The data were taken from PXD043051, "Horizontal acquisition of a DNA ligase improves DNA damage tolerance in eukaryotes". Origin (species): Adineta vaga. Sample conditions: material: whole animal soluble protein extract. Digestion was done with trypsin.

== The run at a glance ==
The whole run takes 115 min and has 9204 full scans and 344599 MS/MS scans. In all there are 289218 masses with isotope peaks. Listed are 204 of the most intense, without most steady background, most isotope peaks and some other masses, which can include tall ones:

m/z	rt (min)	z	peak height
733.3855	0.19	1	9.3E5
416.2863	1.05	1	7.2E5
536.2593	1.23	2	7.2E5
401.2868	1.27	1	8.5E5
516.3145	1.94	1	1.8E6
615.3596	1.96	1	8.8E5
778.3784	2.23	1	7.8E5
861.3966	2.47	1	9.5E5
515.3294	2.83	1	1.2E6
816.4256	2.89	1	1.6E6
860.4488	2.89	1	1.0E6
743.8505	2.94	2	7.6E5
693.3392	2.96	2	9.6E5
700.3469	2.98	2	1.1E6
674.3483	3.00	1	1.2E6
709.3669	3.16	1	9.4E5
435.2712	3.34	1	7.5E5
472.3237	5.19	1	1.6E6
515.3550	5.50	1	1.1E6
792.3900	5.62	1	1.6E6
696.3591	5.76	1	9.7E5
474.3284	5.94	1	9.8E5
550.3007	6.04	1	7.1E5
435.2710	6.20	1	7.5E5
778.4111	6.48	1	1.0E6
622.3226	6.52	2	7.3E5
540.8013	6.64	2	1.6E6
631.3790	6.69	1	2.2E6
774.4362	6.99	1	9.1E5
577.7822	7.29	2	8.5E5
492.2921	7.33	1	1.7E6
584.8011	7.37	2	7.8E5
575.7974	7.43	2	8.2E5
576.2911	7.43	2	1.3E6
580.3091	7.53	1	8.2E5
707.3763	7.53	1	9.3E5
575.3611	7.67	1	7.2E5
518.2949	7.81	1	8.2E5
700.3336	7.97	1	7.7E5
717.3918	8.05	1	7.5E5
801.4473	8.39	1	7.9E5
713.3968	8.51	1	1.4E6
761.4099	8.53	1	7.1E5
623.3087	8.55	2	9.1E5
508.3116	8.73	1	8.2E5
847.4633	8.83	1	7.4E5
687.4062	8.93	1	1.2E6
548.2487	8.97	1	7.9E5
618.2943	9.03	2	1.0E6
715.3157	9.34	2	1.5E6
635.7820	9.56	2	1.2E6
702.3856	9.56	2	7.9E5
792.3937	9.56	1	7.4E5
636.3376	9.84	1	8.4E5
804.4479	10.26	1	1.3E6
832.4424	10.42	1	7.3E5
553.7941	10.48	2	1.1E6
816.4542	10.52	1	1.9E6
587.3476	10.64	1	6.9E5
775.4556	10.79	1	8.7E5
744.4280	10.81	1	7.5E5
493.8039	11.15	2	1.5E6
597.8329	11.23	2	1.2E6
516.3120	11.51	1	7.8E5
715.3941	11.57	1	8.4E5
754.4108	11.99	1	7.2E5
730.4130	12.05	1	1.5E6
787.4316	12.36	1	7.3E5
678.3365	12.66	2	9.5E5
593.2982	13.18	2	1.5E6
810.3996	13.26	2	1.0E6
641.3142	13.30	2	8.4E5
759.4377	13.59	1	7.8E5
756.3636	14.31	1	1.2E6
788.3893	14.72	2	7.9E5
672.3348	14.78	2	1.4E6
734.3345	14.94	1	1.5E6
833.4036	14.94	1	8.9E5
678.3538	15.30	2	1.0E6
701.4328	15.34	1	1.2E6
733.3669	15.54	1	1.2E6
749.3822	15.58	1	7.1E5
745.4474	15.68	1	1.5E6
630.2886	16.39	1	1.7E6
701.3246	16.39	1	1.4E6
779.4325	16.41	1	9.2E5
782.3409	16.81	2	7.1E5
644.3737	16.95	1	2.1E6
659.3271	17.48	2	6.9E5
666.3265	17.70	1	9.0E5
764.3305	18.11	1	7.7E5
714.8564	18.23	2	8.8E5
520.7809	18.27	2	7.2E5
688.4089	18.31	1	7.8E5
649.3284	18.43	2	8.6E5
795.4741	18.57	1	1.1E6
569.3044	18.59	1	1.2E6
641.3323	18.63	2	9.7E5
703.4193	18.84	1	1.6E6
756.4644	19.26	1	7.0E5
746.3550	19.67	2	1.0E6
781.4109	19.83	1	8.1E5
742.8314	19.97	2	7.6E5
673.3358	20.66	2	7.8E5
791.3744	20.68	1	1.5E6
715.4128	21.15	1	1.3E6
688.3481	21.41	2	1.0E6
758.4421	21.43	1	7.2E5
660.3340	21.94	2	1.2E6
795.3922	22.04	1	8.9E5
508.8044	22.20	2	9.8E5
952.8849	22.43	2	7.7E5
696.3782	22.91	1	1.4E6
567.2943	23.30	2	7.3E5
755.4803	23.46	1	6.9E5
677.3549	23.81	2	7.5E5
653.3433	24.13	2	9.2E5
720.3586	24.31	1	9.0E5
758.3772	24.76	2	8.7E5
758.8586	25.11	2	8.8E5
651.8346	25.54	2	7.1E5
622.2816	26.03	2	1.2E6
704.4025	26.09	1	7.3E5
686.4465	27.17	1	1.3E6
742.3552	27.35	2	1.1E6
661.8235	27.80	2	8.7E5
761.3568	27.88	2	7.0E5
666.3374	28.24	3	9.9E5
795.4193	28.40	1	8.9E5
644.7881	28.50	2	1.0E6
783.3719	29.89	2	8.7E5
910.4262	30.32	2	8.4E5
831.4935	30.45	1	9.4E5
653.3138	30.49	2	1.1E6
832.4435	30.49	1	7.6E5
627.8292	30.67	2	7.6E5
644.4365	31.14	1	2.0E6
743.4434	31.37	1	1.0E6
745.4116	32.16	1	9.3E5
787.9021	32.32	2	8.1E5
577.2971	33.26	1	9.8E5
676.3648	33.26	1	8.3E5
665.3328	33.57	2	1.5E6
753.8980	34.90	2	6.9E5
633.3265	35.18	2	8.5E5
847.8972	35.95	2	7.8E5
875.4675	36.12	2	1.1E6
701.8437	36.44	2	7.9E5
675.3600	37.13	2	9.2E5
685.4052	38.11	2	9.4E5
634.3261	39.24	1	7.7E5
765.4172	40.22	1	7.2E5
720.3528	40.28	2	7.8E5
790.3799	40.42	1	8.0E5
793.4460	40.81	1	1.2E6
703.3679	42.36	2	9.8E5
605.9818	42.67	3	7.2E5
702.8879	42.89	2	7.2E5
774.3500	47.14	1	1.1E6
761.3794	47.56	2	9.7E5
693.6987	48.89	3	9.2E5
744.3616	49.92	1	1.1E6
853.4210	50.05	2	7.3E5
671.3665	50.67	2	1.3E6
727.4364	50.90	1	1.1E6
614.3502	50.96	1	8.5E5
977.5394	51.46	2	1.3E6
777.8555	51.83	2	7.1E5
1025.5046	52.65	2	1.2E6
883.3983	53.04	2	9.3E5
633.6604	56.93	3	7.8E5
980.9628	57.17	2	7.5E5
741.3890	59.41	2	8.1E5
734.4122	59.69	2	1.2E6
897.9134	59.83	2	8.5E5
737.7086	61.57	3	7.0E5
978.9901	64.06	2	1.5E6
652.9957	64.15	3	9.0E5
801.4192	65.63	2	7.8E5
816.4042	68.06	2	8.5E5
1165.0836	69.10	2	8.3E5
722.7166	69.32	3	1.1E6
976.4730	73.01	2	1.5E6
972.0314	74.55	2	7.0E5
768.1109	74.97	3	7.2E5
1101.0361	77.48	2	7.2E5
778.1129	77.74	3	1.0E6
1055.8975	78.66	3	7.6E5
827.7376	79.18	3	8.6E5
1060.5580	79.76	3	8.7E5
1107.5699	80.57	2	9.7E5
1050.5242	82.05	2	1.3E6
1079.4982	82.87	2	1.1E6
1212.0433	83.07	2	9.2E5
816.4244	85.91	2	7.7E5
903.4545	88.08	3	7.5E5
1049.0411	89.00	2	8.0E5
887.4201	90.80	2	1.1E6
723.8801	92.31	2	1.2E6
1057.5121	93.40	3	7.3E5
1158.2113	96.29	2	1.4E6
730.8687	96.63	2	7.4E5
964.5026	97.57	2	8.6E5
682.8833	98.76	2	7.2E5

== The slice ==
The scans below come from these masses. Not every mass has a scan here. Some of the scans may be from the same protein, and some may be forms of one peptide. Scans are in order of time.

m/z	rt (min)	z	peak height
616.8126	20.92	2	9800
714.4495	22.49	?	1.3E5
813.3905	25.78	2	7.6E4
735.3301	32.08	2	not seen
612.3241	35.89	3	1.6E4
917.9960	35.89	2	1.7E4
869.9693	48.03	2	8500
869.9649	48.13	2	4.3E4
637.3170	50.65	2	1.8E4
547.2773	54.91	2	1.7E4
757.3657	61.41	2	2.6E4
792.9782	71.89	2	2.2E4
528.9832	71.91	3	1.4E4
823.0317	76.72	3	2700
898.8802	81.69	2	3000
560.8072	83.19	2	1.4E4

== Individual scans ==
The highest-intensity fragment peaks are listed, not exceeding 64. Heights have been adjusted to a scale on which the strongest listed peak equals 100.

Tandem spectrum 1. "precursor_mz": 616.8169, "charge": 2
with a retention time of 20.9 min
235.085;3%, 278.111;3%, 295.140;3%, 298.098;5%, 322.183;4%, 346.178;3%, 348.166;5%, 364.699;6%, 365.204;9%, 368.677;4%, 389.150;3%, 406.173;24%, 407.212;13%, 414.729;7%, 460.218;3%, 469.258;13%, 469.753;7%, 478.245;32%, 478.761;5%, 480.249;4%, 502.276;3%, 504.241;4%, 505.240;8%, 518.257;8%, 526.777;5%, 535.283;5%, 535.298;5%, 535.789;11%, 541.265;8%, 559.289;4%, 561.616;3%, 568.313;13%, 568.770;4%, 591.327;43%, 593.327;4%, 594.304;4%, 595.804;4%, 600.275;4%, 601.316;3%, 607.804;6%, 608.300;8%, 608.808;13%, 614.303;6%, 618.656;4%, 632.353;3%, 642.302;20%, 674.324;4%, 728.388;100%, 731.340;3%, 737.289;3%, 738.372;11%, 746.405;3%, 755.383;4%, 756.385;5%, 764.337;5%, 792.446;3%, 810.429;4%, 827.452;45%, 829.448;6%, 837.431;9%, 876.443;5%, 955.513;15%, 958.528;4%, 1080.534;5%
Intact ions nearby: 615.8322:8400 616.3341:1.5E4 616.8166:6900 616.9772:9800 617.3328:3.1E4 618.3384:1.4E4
Peak labels: y_3 = 407.21 | y_4 = 478.25 | y_5 = 591.33 | y_6 = 728.39 | y_6^2+ = 364.70 | y_7 = 827.45 | y_8 = 955.51 | y_9^2+ = 535.28 | b_2 = 278.11 | b_3 = 406.17 | b_4 = 505.24 | b_5 = 642.30 | b_6 = 755.38 | y_7-NH3 = 810.43 | y_8-H2O^2+ = 469.26 | y_8-NH3^2+ = 469.75 | y_9-NH3^2+ = 526.78 | b_3-NH3 = 389.15 | a_5 = 614.30 | precursor-H2O^2+ = 607.80 | precursor-NH3^2+ = 608.30
Candidate sequences:
1) YNQVHIATMR	secure

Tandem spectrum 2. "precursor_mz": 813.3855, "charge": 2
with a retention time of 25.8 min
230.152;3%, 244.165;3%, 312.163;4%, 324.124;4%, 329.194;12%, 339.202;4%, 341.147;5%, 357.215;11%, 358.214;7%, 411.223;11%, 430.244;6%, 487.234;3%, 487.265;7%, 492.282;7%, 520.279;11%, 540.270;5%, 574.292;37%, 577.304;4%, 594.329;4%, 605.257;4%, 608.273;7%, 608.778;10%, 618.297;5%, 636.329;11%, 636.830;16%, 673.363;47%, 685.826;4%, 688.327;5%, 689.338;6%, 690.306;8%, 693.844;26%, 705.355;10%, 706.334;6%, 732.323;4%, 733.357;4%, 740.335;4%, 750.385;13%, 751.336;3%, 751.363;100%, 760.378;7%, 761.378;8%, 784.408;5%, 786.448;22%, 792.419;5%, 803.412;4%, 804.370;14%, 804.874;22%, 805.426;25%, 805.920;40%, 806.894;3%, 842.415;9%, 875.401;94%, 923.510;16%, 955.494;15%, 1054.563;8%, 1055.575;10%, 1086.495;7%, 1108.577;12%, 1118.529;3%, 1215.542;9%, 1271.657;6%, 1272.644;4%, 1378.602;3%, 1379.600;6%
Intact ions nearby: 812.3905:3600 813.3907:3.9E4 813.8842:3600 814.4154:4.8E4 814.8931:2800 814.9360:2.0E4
Peak labels: y_3 = 411.22 | y_4 = 540.27 | y_6 = 751.36 | b_5 = 618.30 | b_6 = 689.34 | b_7 = 760.38 | b_8 = 875.40 | b_10 = 1086.50 | b_11 = 1215.54 | b_11^2+ = 608.27 | b_12 = 1378.60 | b_13^2+ = 740.34 | y_2-H2O = 230.15 | y_6-H2O = 733.36 | b_4-NH3 = 487.23 | precursor-H2O^2+ = 804.37 | precursor-NH3^2+ = 804.87 | internal-PNE = 341.15 | internal-PNEYT = 605.26 | b_11^2+ 13C = 608.78 | b_12 13C = 1379.60
Candidate sequences:
1) RFEANAADPNEYTK	secure

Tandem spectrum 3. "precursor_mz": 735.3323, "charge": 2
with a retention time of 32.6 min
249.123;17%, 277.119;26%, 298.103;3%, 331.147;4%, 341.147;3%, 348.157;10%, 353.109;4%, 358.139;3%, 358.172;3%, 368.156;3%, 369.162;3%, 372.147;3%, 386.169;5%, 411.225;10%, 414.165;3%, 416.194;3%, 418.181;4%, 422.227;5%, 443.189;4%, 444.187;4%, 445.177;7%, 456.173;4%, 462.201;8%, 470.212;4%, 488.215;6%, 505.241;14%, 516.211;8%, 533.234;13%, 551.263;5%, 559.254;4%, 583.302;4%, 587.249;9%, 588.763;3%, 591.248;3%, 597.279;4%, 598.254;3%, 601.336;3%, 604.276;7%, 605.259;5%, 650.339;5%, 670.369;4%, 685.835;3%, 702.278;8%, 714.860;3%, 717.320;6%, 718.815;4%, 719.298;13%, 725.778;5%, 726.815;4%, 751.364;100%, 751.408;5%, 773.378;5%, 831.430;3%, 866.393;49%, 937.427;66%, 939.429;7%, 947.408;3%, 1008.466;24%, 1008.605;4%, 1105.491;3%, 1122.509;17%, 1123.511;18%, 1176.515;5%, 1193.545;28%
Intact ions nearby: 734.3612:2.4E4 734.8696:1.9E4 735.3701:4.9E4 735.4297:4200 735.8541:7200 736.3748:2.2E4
Compared with scan 2, this peptide measures about 156.11 Da lighter. The peaks in common include scan 2's y_3 and y_6. Shifted by that mass: that scan's b_5 to 462.20 (b_4 here), b_6 to 533.23 (b_5 here), b_7 to 604.28 (b_6 here), b_8 to 719.30 (b_7 here).
Peak labels: y_3 = 411.23 | y_6 = 751.36 | y_7 = 866.39 | y_8 = 937.43 | y_9 = 1008.47 | y_10 = 1122.51 | y_11 = 1193.55 | y_11^2+ = 597.28 | b_2 = 277.12 | b_3 = 348.16 | b_4 = 462.20 | b_5 = 533.23 | b_6 = 604.28 | b_7 = 719.30 | y_10-NH3 = 1105.49 | y_11-NH3 = 1176.52 | y_11-NH3^2+ = 588.76 | b_4-H2O = 444.19 | b_4-NH3 = 445.18 | b_5-NH3 = 516.21 | b_6-NH3 = 587.25 | b_7-NH3 = 702.28 | a_2 = 249.12 | a_5 = 505.24 | precursor-NH3^2+ = 726.82 | internal-PNE = 341.15 | internal-EANA = 386.17 | internal-DPNE = 456.17 | internal-PNEYT = 605.26 | y_10 13C = 1123.51
Candidate sequences:
1) FEANAADPNEYTK	secure

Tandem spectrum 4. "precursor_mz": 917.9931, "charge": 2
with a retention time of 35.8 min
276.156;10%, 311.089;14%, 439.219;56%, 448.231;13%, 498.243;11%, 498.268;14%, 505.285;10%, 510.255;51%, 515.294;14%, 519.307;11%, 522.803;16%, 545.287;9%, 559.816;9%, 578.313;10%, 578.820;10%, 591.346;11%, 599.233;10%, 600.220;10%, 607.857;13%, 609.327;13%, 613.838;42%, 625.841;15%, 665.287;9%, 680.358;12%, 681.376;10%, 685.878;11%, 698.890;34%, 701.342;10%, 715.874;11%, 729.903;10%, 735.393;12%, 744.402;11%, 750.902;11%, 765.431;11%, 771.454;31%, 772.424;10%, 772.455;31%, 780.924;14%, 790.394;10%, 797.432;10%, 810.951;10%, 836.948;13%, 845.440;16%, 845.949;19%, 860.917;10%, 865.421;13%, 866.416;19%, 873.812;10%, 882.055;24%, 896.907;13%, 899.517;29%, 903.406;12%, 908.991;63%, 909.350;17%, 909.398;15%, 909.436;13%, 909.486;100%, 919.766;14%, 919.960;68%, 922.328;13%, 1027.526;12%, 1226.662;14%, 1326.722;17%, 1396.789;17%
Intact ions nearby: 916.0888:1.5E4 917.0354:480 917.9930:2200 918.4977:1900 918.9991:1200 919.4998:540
Peak labels: y_2 = 276.16 | y_3 = 439.22 | y_4 = 510.26 | y_5 = 609.33 | y_6 = 680.36 | y_13^2+ = 772.42 | b_3 = 448.23 | b_4 = 545.29 | b_6 = 771.45 | b_7 = 899.52 | b_9^2+ = 578.31 | b_10 = 1226.66 | b_10^2+ = 613.84 | b_12 = 1396.79 | b_12^2+ = 698.89 | y_12-NH3^2+ = 685.88 | y_14-NH3^2+ = 845.44 | b_8-H2O^2+ = 505.29 | precursor-H2O^2+ = 908.99 | precursor-NH3^2+ = 909.49 | internal-LQQQ = 498.27 | y_14-NH3^2+ 13C = 845.95
Candidate sequences:
1) QYRPLLQQQAVAYEK	secure

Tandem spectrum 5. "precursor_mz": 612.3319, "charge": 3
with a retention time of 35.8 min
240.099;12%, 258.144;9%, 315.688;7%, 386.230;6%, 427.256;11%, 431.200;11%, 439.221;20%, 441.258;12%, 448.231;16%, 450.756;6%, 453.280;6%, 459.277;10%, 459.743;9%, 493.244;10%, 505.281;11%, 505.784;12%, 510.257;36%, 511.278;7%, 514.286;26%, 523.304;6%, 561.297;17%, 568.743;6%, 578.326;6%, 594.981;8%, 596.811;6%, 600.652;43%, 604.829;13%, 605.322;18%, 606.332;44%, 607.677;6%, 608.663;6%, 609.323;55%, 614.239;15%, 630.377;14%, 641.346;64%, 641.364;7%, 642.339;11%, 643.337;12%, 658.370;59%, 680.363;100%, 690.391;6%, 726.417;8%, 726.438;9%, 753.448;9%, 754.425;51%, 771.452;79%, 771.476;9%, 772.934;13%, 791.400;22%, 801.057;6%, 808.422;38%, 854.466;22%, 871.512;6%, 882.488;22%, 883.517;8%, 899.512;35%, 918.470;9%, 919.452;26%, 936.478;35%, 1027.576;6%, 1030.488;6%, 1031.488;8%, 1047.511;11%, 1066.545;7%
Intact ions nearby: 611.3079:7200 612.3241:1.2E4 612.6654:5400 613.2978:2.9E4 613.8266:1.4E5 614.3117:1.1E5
The same neutral mass as scan 4, at another charge and at about the same time. The peaks in common include that scan's b_3, b_6, b_7, b_9^2+, y_3, y_4, y_5 and y_6.
Peak labels: y_3 = 439.22 | y_4 = 510.26 | y_5 = 609.32 | y_6 = 680.36 | y_7 = 808.42 | y_8 = 936.48 | b_3 = 448.23 | b_5 = 658.37 | b_6 = 771.45 | b_6^2+ = 386.23 | b_7 = 899.51 | b_8 = 1027.58 | b_8^2+ = 514.29 | b_9^2+ = 578.33 | y_2-H2O = 258.14 | y_7-NH3 = 791.40 | y_8-H2O = 918.47 | y_8-NH3 = 919.45 | y_8-H2O^2+ = 459.74 | y_9-NH3 = 1047.51 | b_3-NH3 = 431.20 | b_5-NH3 = 641.35 | b_6-H2O = 753.45 | b_6-NH3 = 754.43 | b_7-NH3 = 882.49 | b_7-H2O^2+ = 441.26 | b_8-H2O^2+ = 505.28 | b_10-H2O^2+ = 604.83 | b_10-NH3^2+ = 605.32 | a_5 = 630.38 | a_7 = 871.51 | precursor-H2O^3+ = 606.33 | b_8-H2O^2+ 13C = 505.78
Candidate sequences:
1) QYRPLLQQQAVAYEK	secure

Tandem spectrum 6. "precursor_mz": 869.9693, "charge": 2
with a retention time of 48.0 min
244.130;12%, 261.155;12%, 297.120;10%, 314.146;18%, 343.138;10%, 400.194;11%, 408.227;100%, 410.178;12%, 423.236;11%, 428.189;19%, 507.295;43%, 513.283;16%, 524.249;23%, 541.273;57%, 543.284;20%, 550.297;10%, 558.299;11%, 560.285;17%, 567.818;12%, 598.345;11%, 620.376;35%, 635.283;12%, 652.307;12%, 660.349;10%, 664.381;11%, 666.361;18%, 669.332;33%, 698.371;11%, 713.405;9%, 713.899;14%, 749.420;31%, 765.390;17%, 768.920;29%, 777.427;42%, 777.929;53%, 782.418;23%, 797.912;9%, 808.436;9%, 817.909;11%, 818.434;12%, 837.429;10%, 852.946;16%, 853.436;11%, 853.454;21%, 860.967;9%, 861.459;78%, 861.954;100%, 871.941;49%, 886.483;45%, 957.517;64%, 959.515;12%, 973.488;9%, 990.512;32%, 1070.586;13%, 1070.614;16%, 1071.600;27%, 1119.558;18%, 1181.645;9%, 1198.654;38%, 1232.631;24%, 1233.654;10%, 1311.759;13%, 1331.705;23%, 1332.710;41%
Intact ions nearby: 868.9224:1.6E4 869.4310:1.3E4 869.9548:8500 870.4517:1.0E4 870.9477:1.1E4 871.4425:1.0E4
Peak labels: y_2 = 261.16 | y_3 = 408.23 | y_4 = 507.30 | y_5 = 620.38 | y_6 = 749.42 | y_7 = 886.48 | y_8 = 957.52 | y_9 = 1070.59 | y_10 = 1198.65 | y_11 = 1311.76 | y_12^2+ = 713.41 | y_13^2+ = 777.43 | b_3 = 314.15 | b_4 = 428.19 | b_5 = 541.27 | b_6 = 669.33 | b_7 = 782.42 | b_8 = 853.45 | b_9 = 990.51 | b_10 = 1119.56 | b_10^2+ = 560.29 | b_11 = 1232.63 | b_12 = 1331.71 | b_12^2+ = 666.36 | y_2-NH3 = 244.13 | y_10-NH3 = 1181.65 | y_13-NH3^2+ = 768.92 | b_3-NH3 = 297.12 | b_4-H2O = 410.18 | b_5-NH3 = 524.25 | b_6-NH3 = 652.31 | b_7-NH3 = 765.39 | b_9-NH3 = 973.49 | a_4 = 400.19 | precursor-H2O^2+ = 860.97 | precursor-NH3^2+ = 861.46 | y_13^2+ 13C = 777.93 | precursor-NH3^2+ 13C = 861.95
Candidate sequences:
1) NAQNLQLAHEIVFNK	secure

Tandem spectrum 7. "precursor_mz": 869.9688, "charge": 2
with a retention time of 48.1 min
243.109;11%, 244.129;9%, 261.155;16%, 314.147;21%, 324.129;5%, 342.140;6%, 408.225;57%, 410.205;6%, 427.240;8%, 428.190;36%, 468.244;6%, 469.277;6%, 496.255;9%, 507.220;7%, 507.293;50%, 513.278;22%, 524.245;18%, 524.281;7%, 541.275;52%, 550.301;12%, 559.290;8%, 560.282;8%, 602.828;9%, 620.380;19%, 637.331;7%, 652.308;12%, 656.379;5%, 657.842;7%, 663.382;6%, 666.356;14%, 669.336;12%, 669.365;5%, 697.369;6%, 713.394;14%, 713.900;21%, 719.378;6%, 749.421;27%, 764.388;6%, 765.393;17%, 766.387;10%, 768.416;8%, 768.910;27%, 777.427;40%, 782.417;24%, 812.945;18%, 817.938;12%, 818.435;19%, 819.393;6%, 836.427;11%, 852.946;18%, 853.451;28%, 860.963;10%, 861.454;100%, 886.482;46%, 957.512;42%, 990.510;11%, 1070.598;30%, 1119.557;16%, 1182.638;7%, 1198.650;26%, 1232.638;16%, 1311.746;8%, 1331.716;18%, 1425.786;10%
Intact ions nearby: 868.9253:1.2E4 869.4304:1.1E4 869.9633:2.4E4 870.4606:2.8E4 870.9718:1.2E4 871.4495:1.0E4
Same precursor as scan 6 and at about the same time. The peaks in common include scan 6's y_6, y_7, y_8, y_9, y_10, y_11, y_12^2+ and y_13^2+.
Peak labels: y_2 = 261.16 | y_3 = 408.23 | y_4 = 507.29 | y_5 = 620.38 | y_6 = 749.42 | y_7 = 886.48 | y_8 = 957.51 | y_9 = 1070.60 | y_10 = 1198.65 | y_11 = 1311.75 | y_11^2+ = 656.38 | y_12 = 1425.79 | y_12^2+ = 713.39 | y_13^2+ = 777.43 | y_14^2+ = 812.95 | b_3 = 314.15 | b_4 = 428.19 | b_5 = 541.28 | b_6 = 669.34 | b_7 = 782.42 | b_8 = 853.45 | b_9 = 990.51 | b_10 = 1119.56 | b_10^2+ = 560.28 | b_11 = 1232.64 | b_12 = 1331.72 | b_12^2+ = 666.36 | y_2-NH3 = 244.13 | y_13-H2O^2+ = 768.42 | y_13-NH3^2+ = 768.91 | b_5-NH3 = 524.25 | b_6-NH3 = 652.31 | b_7-NH3 = 765.39 | b_8-NH3 = 836.43 | b_12-NH3^2+ = 657.84 | a_5 = 513.28 | precursor-H2O^2+ = 860.96 | precursor-NH3^2+ = 861.45 | internal-QN = 243.11 | internal-NLQL = 469.28 | y_12^2+ 13C = 713.90
Candidate sequences:
1) NAQNLQLAHEIVFNK	secure

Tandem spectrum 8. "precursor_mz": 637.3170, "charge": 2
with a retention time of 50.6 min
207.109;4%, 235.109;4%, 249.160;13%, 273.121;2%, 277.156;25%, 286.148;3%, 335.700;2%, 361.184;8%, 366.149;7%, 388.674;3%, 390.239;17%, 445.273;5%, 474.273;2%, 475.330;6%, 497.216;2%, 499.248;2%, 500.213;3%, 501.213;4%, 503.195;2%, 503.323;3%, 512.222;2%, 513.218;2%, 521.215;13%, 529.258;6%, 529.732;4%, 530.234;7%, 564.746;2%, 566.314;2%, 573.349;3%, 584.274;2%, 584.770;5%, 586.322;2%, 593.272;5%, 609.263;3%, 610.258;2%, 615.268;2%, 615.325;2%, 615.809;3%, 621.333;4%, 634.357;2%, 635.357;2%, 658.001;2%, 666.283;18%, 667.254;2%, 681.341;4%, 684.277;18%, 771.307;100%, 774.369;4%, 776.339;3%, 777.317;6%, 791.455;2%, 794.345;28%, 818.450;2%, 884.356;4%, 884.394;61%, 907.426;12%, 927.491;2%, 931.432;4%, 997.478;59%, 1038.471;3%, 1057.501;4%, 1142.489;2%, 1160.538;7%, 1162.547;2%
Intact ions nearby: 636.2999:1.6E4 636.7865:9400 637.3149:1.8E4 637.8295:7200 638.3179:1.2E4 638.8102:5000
Peak labels: y_3 = 361.18 | y_4 = 521.22 | y_5 = 684.28 | y_6 = 771.31 | y_7 = 884.39 | y_8 = 997.48 | y_8^2+ = 499.25 | y_9 = 1160.54 | b_2 = 277.16 | b_3 = 390.24 | b_4 = 503.32 | y_2-H2O = 286.15 | y_5-NH3 = 667.25 | a_2 = 249.16 | a_4 = 475.33
Candidate sequences:
1) LYLISYC(cam)GER	secure
Likely interfering peptide: SFMIQGGDFDR (2+), giving b_2 = 235.11 | b_3 = 366.15 | y_5 = 609.26 | y_6 = 666.28 | y_7 = 794.35 | y_8 = 907.43 | y_9 = 1038.47

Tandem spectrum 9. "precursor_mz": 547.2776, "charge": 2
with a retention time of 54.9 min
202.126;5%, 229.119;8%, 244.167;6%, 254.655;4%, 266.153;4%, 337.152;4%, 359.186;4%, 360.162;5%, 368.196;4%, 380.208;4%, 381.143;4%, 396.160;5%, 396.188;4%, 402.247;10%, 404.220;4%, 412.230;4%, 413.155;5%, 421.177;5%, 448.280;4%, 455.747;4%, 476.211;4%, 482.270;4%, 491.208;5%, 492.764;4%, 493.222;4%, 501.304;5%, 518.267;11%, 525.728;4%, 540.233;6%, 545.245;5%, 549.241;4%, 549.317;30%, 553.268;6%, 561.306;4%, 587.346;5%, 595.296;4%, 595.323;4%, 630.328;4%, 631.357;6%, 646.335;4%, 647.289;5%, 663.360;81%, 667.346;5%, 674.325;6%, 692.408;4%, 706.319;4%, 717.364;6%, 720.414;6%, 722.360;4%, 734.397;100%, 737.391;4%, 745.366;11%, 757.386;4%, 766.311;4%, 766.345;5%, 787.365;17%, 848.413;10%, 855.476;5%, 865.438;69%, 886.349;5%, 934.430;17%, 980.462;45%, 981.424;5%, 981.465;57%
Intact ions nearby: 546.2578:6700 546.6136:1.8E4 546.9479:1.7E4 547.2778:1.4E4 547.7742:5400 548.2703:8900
Peak labels: y_3 = 402.25 | y_4 = 549.32 | y_5 = 663.36 | y_6 = 734.40 | y_7 = 865.44 | y_8 = 980.46 | b_2 = 229.12 | b_3 = 360.16 | b_5 = 545.25 | y_5-NH3 = 646.34 | y_6-NH3 = 717.36 | y_6-NH3^2+ = 359.19 | y_7-NH3 = 848.41
Candidate sequences:
1) LDMANFNIR	secure

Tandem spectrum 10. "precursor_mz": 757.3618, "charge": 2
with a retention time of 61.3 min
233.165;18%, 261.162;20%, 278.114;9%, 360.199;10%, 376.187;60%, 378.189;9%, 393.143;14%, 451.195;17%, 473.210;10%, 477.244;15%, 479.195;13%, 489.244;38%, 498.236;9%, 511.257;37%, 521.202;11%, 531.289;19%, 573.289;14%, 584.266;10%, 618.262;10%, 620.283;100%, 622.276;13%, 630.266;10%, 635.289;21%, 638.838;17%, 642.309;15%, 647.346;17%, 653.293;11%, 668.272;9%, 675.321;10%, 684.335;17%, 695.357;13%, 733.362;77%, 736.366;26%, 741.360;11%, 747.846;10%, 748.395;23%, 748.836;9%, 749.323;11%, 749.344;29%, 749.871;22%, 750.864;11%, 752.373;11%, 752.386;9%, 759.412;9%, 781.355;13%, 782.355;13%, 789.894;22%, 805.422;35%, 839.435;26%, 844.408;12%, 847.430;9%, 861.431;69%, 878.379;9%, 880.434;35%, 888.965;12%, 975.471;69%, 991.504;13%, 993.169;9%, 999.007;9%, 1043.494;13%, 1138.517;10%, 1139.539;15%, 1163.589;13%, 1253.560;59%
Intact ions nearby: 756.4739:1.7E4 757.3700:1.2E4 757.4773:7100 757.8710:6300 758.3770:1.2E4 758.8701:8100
Peak labels: y_3 = 360.20 | y_4 = 489.24 | y_5 = 620.28 | y_6 = 733.36 | y_7 = 861.43 | y_8 = 975.47 | y_9 = 1138.52 | y_10 = 1253.56 | b_2 = 261.16 | b_3 = 376.19 | b_5 = 653.29 | b_6 = 781.36 | y_7-NH3 = 844.41 | y_11-NH3^2+ = 675.32 | b_5-H2O = 635.29 | a_2 = 233.17 | precursor-NH3^2+ = 748.84 | internal-YN = 278.11 | internal-DYN = 393.14 | internal-DYNQ = 521.20
Candidate sequences:
1) FIDYNQLMEANR	secure

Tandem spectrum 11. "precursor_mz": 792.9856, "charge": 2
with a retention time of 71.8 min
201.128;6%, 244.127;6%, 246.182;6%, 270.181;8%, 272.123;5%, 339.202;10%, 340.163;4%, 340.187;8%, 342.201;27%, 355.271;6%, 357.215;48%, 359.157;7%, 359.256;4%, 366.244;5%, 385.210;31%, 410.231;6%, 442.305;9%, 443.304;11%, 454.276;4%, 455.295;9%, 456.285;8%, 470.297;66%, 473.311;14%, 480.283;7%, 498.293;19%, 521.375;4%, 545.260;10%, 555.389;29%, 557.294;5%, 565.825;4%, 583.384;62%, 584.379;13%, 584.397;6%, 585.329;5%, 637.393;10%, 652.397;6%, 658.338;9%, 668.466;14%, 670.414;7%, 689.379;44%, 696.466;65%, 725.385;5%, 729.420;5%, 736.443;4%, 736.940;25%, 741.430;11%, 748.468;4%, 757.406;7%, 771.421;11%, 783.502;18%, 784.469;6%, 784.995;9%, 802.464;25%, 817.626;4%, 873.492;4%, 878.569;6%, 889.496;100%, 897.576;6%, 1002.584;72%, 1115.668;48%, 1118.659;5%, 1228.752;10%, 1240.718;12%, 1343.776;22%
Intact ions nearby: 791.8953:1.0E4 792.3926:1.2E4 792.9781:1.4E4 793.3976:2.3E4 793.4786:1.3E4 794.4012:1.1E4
Peak labels: y_2 = 246.18 | y_4 = 473.31 | y_6 = 689.38 | y_7 = 802.46 | y_8 = 889.50 | y_9 = 1002.58 | y_10 = 1115.67 | y_12 = 1343.78 | y_13^2+ = 736.44 | b_4 = 470.30 | b_5 = 583.38 | b_6 = 696.47 | b_7 = 783.50 | b_11 = 1240.72 | y_4-H2O = 455.30 | y_4-NH3 = 456.29 | y_5-NH3 = 585.33 | b_8-H2O = 878.57 | a_4 = 442.31 | a_5 = 555.39 | a_6 = 668.47 | precursor-NH3^2+ = 784.47 | internal-KEV-H2O = 339.20 | internal-EVL = 342.20 | internal-KEV = 357.22
Candidate sequences:
1) LKEVLISLSEQVVK	secure

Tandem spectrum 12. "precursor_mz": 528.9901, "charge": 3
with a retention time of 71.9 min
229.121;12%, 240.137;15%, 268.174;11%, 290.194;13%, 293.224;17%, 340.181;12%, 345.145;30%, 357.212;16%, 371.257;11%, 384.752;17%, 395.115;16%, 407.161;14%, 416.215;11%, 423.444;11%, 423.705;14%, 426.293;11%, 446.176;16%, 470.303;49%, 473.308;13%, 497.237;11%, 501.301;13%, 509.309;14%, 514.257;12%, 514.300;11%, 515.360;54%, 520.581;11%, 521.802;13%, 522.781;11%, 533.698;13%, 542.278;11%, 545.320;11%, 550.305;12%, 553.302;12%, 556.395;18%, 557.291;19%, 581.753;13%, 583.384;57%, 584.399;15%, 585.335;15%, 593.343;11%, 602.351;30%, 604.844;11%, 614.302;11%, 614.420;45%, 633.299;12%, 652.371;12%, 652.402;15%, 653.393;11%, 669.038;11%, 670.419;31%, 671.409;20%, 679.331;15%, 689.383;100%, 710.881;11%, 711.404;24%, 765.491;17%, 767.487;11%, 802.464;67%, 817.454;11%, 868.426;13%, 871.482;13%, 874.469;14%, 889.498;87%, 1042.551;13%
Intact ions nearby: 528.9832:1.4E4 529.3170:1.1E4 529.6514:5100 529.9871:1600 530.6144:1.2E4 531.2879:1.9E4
Same neutral mass as scan 11, at another charge and at about the same time. The peaks in common include scan 11's b_5, y_4, y_6, y_7 and y_8.
Peak labels: y_4 = 473.31 | y_5 = 602.35 | y_6 = 689.38 | y_7 = 802.46 | y_8 = 889.50 | b_5 = 583.38 | y_8-H2O = 871.48 | b_7-H2O = 765.49 | internal-KEV = 357.21
Candidate sequences:
1) LKEVLISLSEQVVK	secure

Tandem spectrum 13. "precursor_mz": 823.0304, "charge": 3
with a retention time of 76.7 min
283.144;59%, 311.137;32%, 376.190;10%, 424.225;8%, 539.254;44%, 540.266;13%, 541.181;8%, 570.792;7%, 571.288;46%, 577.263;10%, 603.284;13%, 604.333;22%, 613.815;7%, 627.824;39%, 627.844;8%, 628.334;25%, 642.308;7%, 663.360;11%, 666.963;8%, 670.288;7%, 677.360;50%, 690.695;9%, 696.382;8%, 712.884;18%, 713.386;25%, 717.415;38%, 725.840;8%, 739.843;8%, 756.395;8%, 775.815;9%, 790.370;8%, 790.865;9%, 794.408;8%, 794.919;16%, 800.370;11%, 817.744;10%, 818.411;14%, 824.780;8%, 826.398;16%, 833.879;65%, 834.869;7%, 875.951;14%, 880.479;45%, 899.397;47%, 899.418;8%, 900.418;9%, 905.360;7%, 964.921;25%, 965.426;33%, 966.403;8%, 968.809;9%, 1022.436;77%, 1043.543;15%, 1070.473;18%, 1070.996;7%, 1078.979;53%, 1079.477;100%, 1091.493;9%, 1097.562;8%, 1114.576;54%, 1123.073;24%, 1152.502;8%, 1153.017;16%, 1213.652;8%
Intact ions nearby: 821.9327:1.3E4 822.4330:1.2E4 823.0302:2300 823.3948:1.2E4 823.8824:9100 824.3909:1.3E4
Peak labels: y_10^2+ = 603.28 | y_13^2+ = 790.37 | y_15^2+ = 899.40 | y_16^2+ = 964.92 | y_17^2+ = 1022.44 | y_18^2+ = 1078.98 | y_19^2+ = 1152.50 | b_2 = 311.14 | b_3 = 424.23 | b_4 = 539.25 | b_5 = 670.29 | b_9-H2O = 1070.47 | a_2 = 283.14 | internal-FID = 376.19 | y_13^2+ 13C = 790.87 | y_16^2+ 13C = 965.43 | y_18^2+ 13C = 1079.48
Candidate sequences:
1) YFIDMM(ox)ASLC(pam)AEC(cam)RDENIAK	outside chance

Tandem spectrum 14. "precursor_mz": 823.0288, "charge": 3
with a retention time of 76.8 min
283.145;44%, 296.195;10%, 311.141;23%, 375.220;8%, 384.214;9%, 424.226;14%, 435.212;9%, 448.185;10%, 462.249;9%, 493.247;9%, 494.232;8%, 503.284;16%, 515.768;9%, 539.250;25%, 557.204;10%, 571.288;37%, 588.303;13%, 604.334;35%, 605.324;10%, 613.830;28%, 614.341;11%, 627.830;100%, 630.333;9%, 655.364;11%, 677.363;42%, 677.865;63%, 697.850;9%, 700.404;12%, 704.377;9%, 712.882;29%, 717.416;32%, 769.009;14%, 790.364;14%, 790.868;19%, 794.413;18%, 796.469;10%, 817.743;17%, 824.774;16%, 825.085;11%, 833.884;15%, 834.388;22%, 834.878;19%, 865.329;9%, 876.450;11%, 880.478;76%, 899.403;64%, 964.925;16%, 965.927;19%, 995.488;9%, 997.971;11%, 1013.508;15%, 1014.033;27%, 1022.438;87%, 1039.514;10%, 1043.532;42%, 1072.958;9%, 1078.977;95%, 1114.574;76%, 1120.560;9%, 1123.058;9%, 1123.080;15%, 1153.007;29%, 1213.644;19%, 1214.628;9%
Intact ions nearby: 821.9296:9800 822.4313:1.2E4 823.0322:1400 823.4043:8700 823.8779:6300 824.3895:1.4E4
Peak labels: y_13^2+ = 790.36 | y_15^2+ = 899.40 | y_16^2+ = 964.93 | y_17^2+ = 1022.44 | y_18^2+ = 1078.98 | b_2 = 311.14 | b_3 = 424.23 | b_4 = 539.25 | a_2 = 283.15 | y_13^2+ 13C = 790.87
Candidate sequences:
1) YFIDMM(ox)ASLC(cam)AEC(cam)RD(me)ENIAK	outside chance
2) YFIDMM(ox)ASLC(cam)AE(me)C(cam)RDENIAK	outside chance
3) YFIDMM(ox)ASLC(cam)AEC(cam)RDE(me)NIAK	outside chance
4) YFIDMM(ox)ASLC(cam)AEC(cam)R(me)DENIAK	outside chance
These differ only in where the modification sits.

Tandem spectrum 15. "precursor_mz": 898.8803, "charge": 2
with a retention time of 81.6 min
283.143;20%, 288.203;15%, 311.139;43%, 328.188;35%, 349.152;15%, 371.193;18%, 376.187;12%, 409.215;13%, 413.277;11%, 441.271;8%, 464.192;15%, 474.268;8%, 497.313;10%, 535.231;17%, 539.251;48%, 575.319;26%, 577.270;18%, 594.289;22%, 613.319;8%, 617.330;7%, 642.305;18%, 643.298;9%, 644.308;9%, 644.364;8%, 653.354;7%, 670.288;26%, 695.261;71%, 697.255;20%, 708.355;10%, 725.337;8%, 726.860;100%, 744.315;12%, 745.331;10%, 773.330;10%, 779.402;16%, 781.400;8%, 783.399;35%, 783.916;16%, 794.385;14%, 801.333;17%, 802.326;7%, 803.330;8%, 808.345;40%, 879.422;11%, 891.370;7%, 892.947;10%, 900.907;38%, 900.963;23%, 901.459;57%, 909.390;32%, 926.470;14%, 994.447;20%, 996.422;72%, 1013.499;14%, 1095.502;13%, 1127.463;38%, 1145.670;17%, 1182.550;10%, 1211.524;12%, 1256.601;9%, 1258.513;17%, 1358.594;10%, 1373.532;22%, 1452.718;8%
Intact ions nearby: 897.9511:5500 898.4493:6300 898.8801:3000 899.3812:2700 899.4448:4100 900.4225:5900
Peak labels: y_3 = 464.19 | y_4 = 535.23 | y_7 = 909.39 | y_9 = 1127.46 | y_10 = 1258.51 | y_11 = 1373.53 | b_2 = 311.14 | b_4 = 539.25 | b_5 = 670.29 | y_7-H2O = 891.37 | y_13-H2O^2+ = 808.35 | a_2 = 283.14 | internal-FID = 376.19
Candidate sequences:
1) YFIDMM(ox)ASLC(pam)AEC(cam)R	favoured

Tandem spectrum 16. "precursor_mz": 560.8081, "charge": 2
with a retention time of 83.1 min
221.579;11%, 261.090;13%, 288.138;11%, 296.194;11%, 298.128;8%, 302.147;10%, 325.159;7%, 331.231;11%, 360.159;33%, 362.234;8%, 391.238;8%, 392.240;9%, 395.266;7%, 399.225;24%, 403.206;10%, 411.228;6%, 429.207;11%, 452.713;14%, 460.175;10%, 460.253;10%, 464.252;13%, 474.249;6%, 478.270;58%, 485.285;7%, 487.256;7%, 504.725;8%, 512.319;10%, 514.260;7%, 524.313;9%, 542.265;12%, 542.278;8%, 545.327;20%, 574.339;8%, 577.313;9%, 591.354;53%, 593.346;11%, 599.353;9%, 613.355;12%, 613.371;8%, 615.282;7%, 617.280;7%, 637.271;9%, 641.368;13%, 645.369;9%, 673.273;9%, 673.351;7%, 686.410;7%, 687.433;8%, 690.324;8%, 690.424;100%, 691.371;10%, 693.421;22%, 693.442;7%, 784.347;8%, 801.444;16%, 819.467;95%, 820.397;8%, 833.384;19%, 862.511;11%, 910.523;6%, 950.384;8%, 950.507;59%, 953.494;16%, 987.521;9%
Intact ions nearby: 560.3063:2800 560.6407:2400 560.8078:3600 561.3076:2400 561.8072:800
Peak labels: y_3 = 391.24 | y_4 = 478.27 | y_5 = 591.35 | y_6 = 690.42 | y_7 = 819.47 | y_8 = 950.51 | internal-ME = 261.09 | internal-MEV = 360.16
Candidate sequences:
1) GIMEVLSLMK	secure

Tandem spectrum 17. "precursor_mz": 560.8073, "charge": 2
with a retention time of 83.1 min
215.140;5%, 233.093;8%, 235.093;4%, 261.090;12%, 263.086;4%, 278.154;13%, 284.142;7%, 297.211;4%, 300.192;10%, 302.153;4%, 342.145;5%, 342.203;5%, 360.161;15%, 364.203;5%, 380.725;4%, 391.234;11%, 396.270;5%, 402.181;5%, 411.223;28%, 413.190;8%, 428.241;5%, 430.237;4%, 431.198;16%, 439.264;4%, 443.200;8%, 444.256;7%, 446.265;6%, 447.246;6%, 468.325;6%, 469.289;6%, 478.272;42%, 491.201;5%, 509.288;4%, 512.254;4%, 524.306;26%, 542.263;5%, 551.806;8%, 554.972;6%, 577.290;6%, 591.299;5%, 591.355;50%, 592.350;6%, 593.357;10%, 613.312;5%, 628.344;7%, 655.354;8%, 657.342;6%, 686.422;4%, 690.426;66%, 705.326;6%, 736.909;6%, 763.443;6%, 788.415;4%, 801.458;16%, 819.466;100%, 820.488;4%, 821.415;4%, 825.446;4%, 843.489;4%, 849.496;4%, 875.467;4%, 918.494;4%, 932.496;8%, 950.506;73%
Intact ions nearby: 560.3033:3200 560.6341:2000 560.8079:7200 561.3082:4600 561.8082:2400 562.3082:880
Same precursor as scan 16 and at about the same time. Shared peaks include scan 16's y_3, y_4, y_5, y_6, y_7 and y_8.
Peak labels: y_2 = 278.15 | y_3 = 391.23 | y_4 = 478.27 | y_5 = 591.36 | y_6 = 690.43 | y_7 = 819.47 | y_8 = 950.51 | b_3 = 302.15 | b_4 = 431.20 | y_7-H2O = 801.46 | y_8-H2O = 932.50 | b_3-H2O = 284.14 | b_4-H2O = 413.19 | b_5-H2O = 512.25 | precursor-H2O^2+ = 551.81 | internal-ME = 261.09 | internal-VLS = 300.19 | internal-EVL = 342.20 | internal-MEV = 360.16
Candidate sequences:
1) GIMEVLSLMK	secure

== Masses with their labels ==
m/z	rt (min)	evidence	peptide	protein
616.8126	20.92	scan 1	YNQVHIATMR	a variant or close relative of T-complex protein 11-like protein 1 (A0A813ZEF0)
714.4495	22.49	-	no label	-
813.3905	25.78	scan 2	RFEANAADPNEYTK	T-complex protein 11-like protein 1 (A0A813ZEF0)
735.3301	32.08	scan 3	FEANAADPNEYTK	T-complex protein 11-like protein 1 (A0A813ZEF0)
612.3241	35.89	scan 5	QYRPLLQQQAVAYEK	T-complex protein 11-like protein 1 (A0A813ZEF0)
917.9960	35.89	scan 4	QYRPLLQQQAVAYEK	T-complex protein 11-like protein 1 (A0A813ZEF0)
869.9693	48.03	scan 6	NAQNLQLAHEIVFNK	T-complex protein 11-like protein 1 (A0A813ZEF0)
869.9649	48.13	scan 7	NAQNLQLAHEIVFNK	T-complex protein 11-like protein 1 (A0A813ZEF0)
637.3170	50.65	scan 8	LYLISYC(cam)GER	Uncharacterized protein (A0A814S3R5)
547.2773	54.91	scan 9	LDMANFNIR	T-complex protein 11-like protein 1 (A0A813ZEF0)
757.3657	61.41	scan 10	FIDYNQLMEANR	a variant or close relative of T-complex protein 11-like protein 1 (A0A813ZEF0)
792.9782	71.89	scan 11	LKEVLISLSEQVVK	a variant or close relative of T-complex protein 11-like protein 1 (A0A813ZEF0)
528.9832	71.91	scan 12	LKEVLISLSEQVVK	a variant or close relative of T-complex protein 11-like protein 1 (A0A813ZEF0)
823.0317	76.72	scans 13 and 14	YFIDMM(ox)ASLC(pam)AEC(cam)RDENIAK (only a guess)	T-complex protein 11-like protein 1 (A0A813ZEF0), if the peptide is right
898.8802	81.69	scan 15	YFIDMM(ox)ASLC(pam)AEC(cam)R (uncertain)	T-complex protein 11-like protein 1 (A0A813ZEF0), if the peptide is right
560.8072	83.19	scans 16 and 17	GIMEVLSLMK	T-complex protein 11-like protein 1 (A0A813ZEF0)

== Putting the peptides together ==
- Scans 1, 2, 3, 4, 5, 6, 7, 9, 10, 11, 12, 16 and 17: 9 peptides of T-complex protein 11-like protein 1 (EDS130_LOCUS9611, A0A813ZEF0, Adineta ricciae) or of its close relatives. Scans 13, 14 and 15 may belong here too.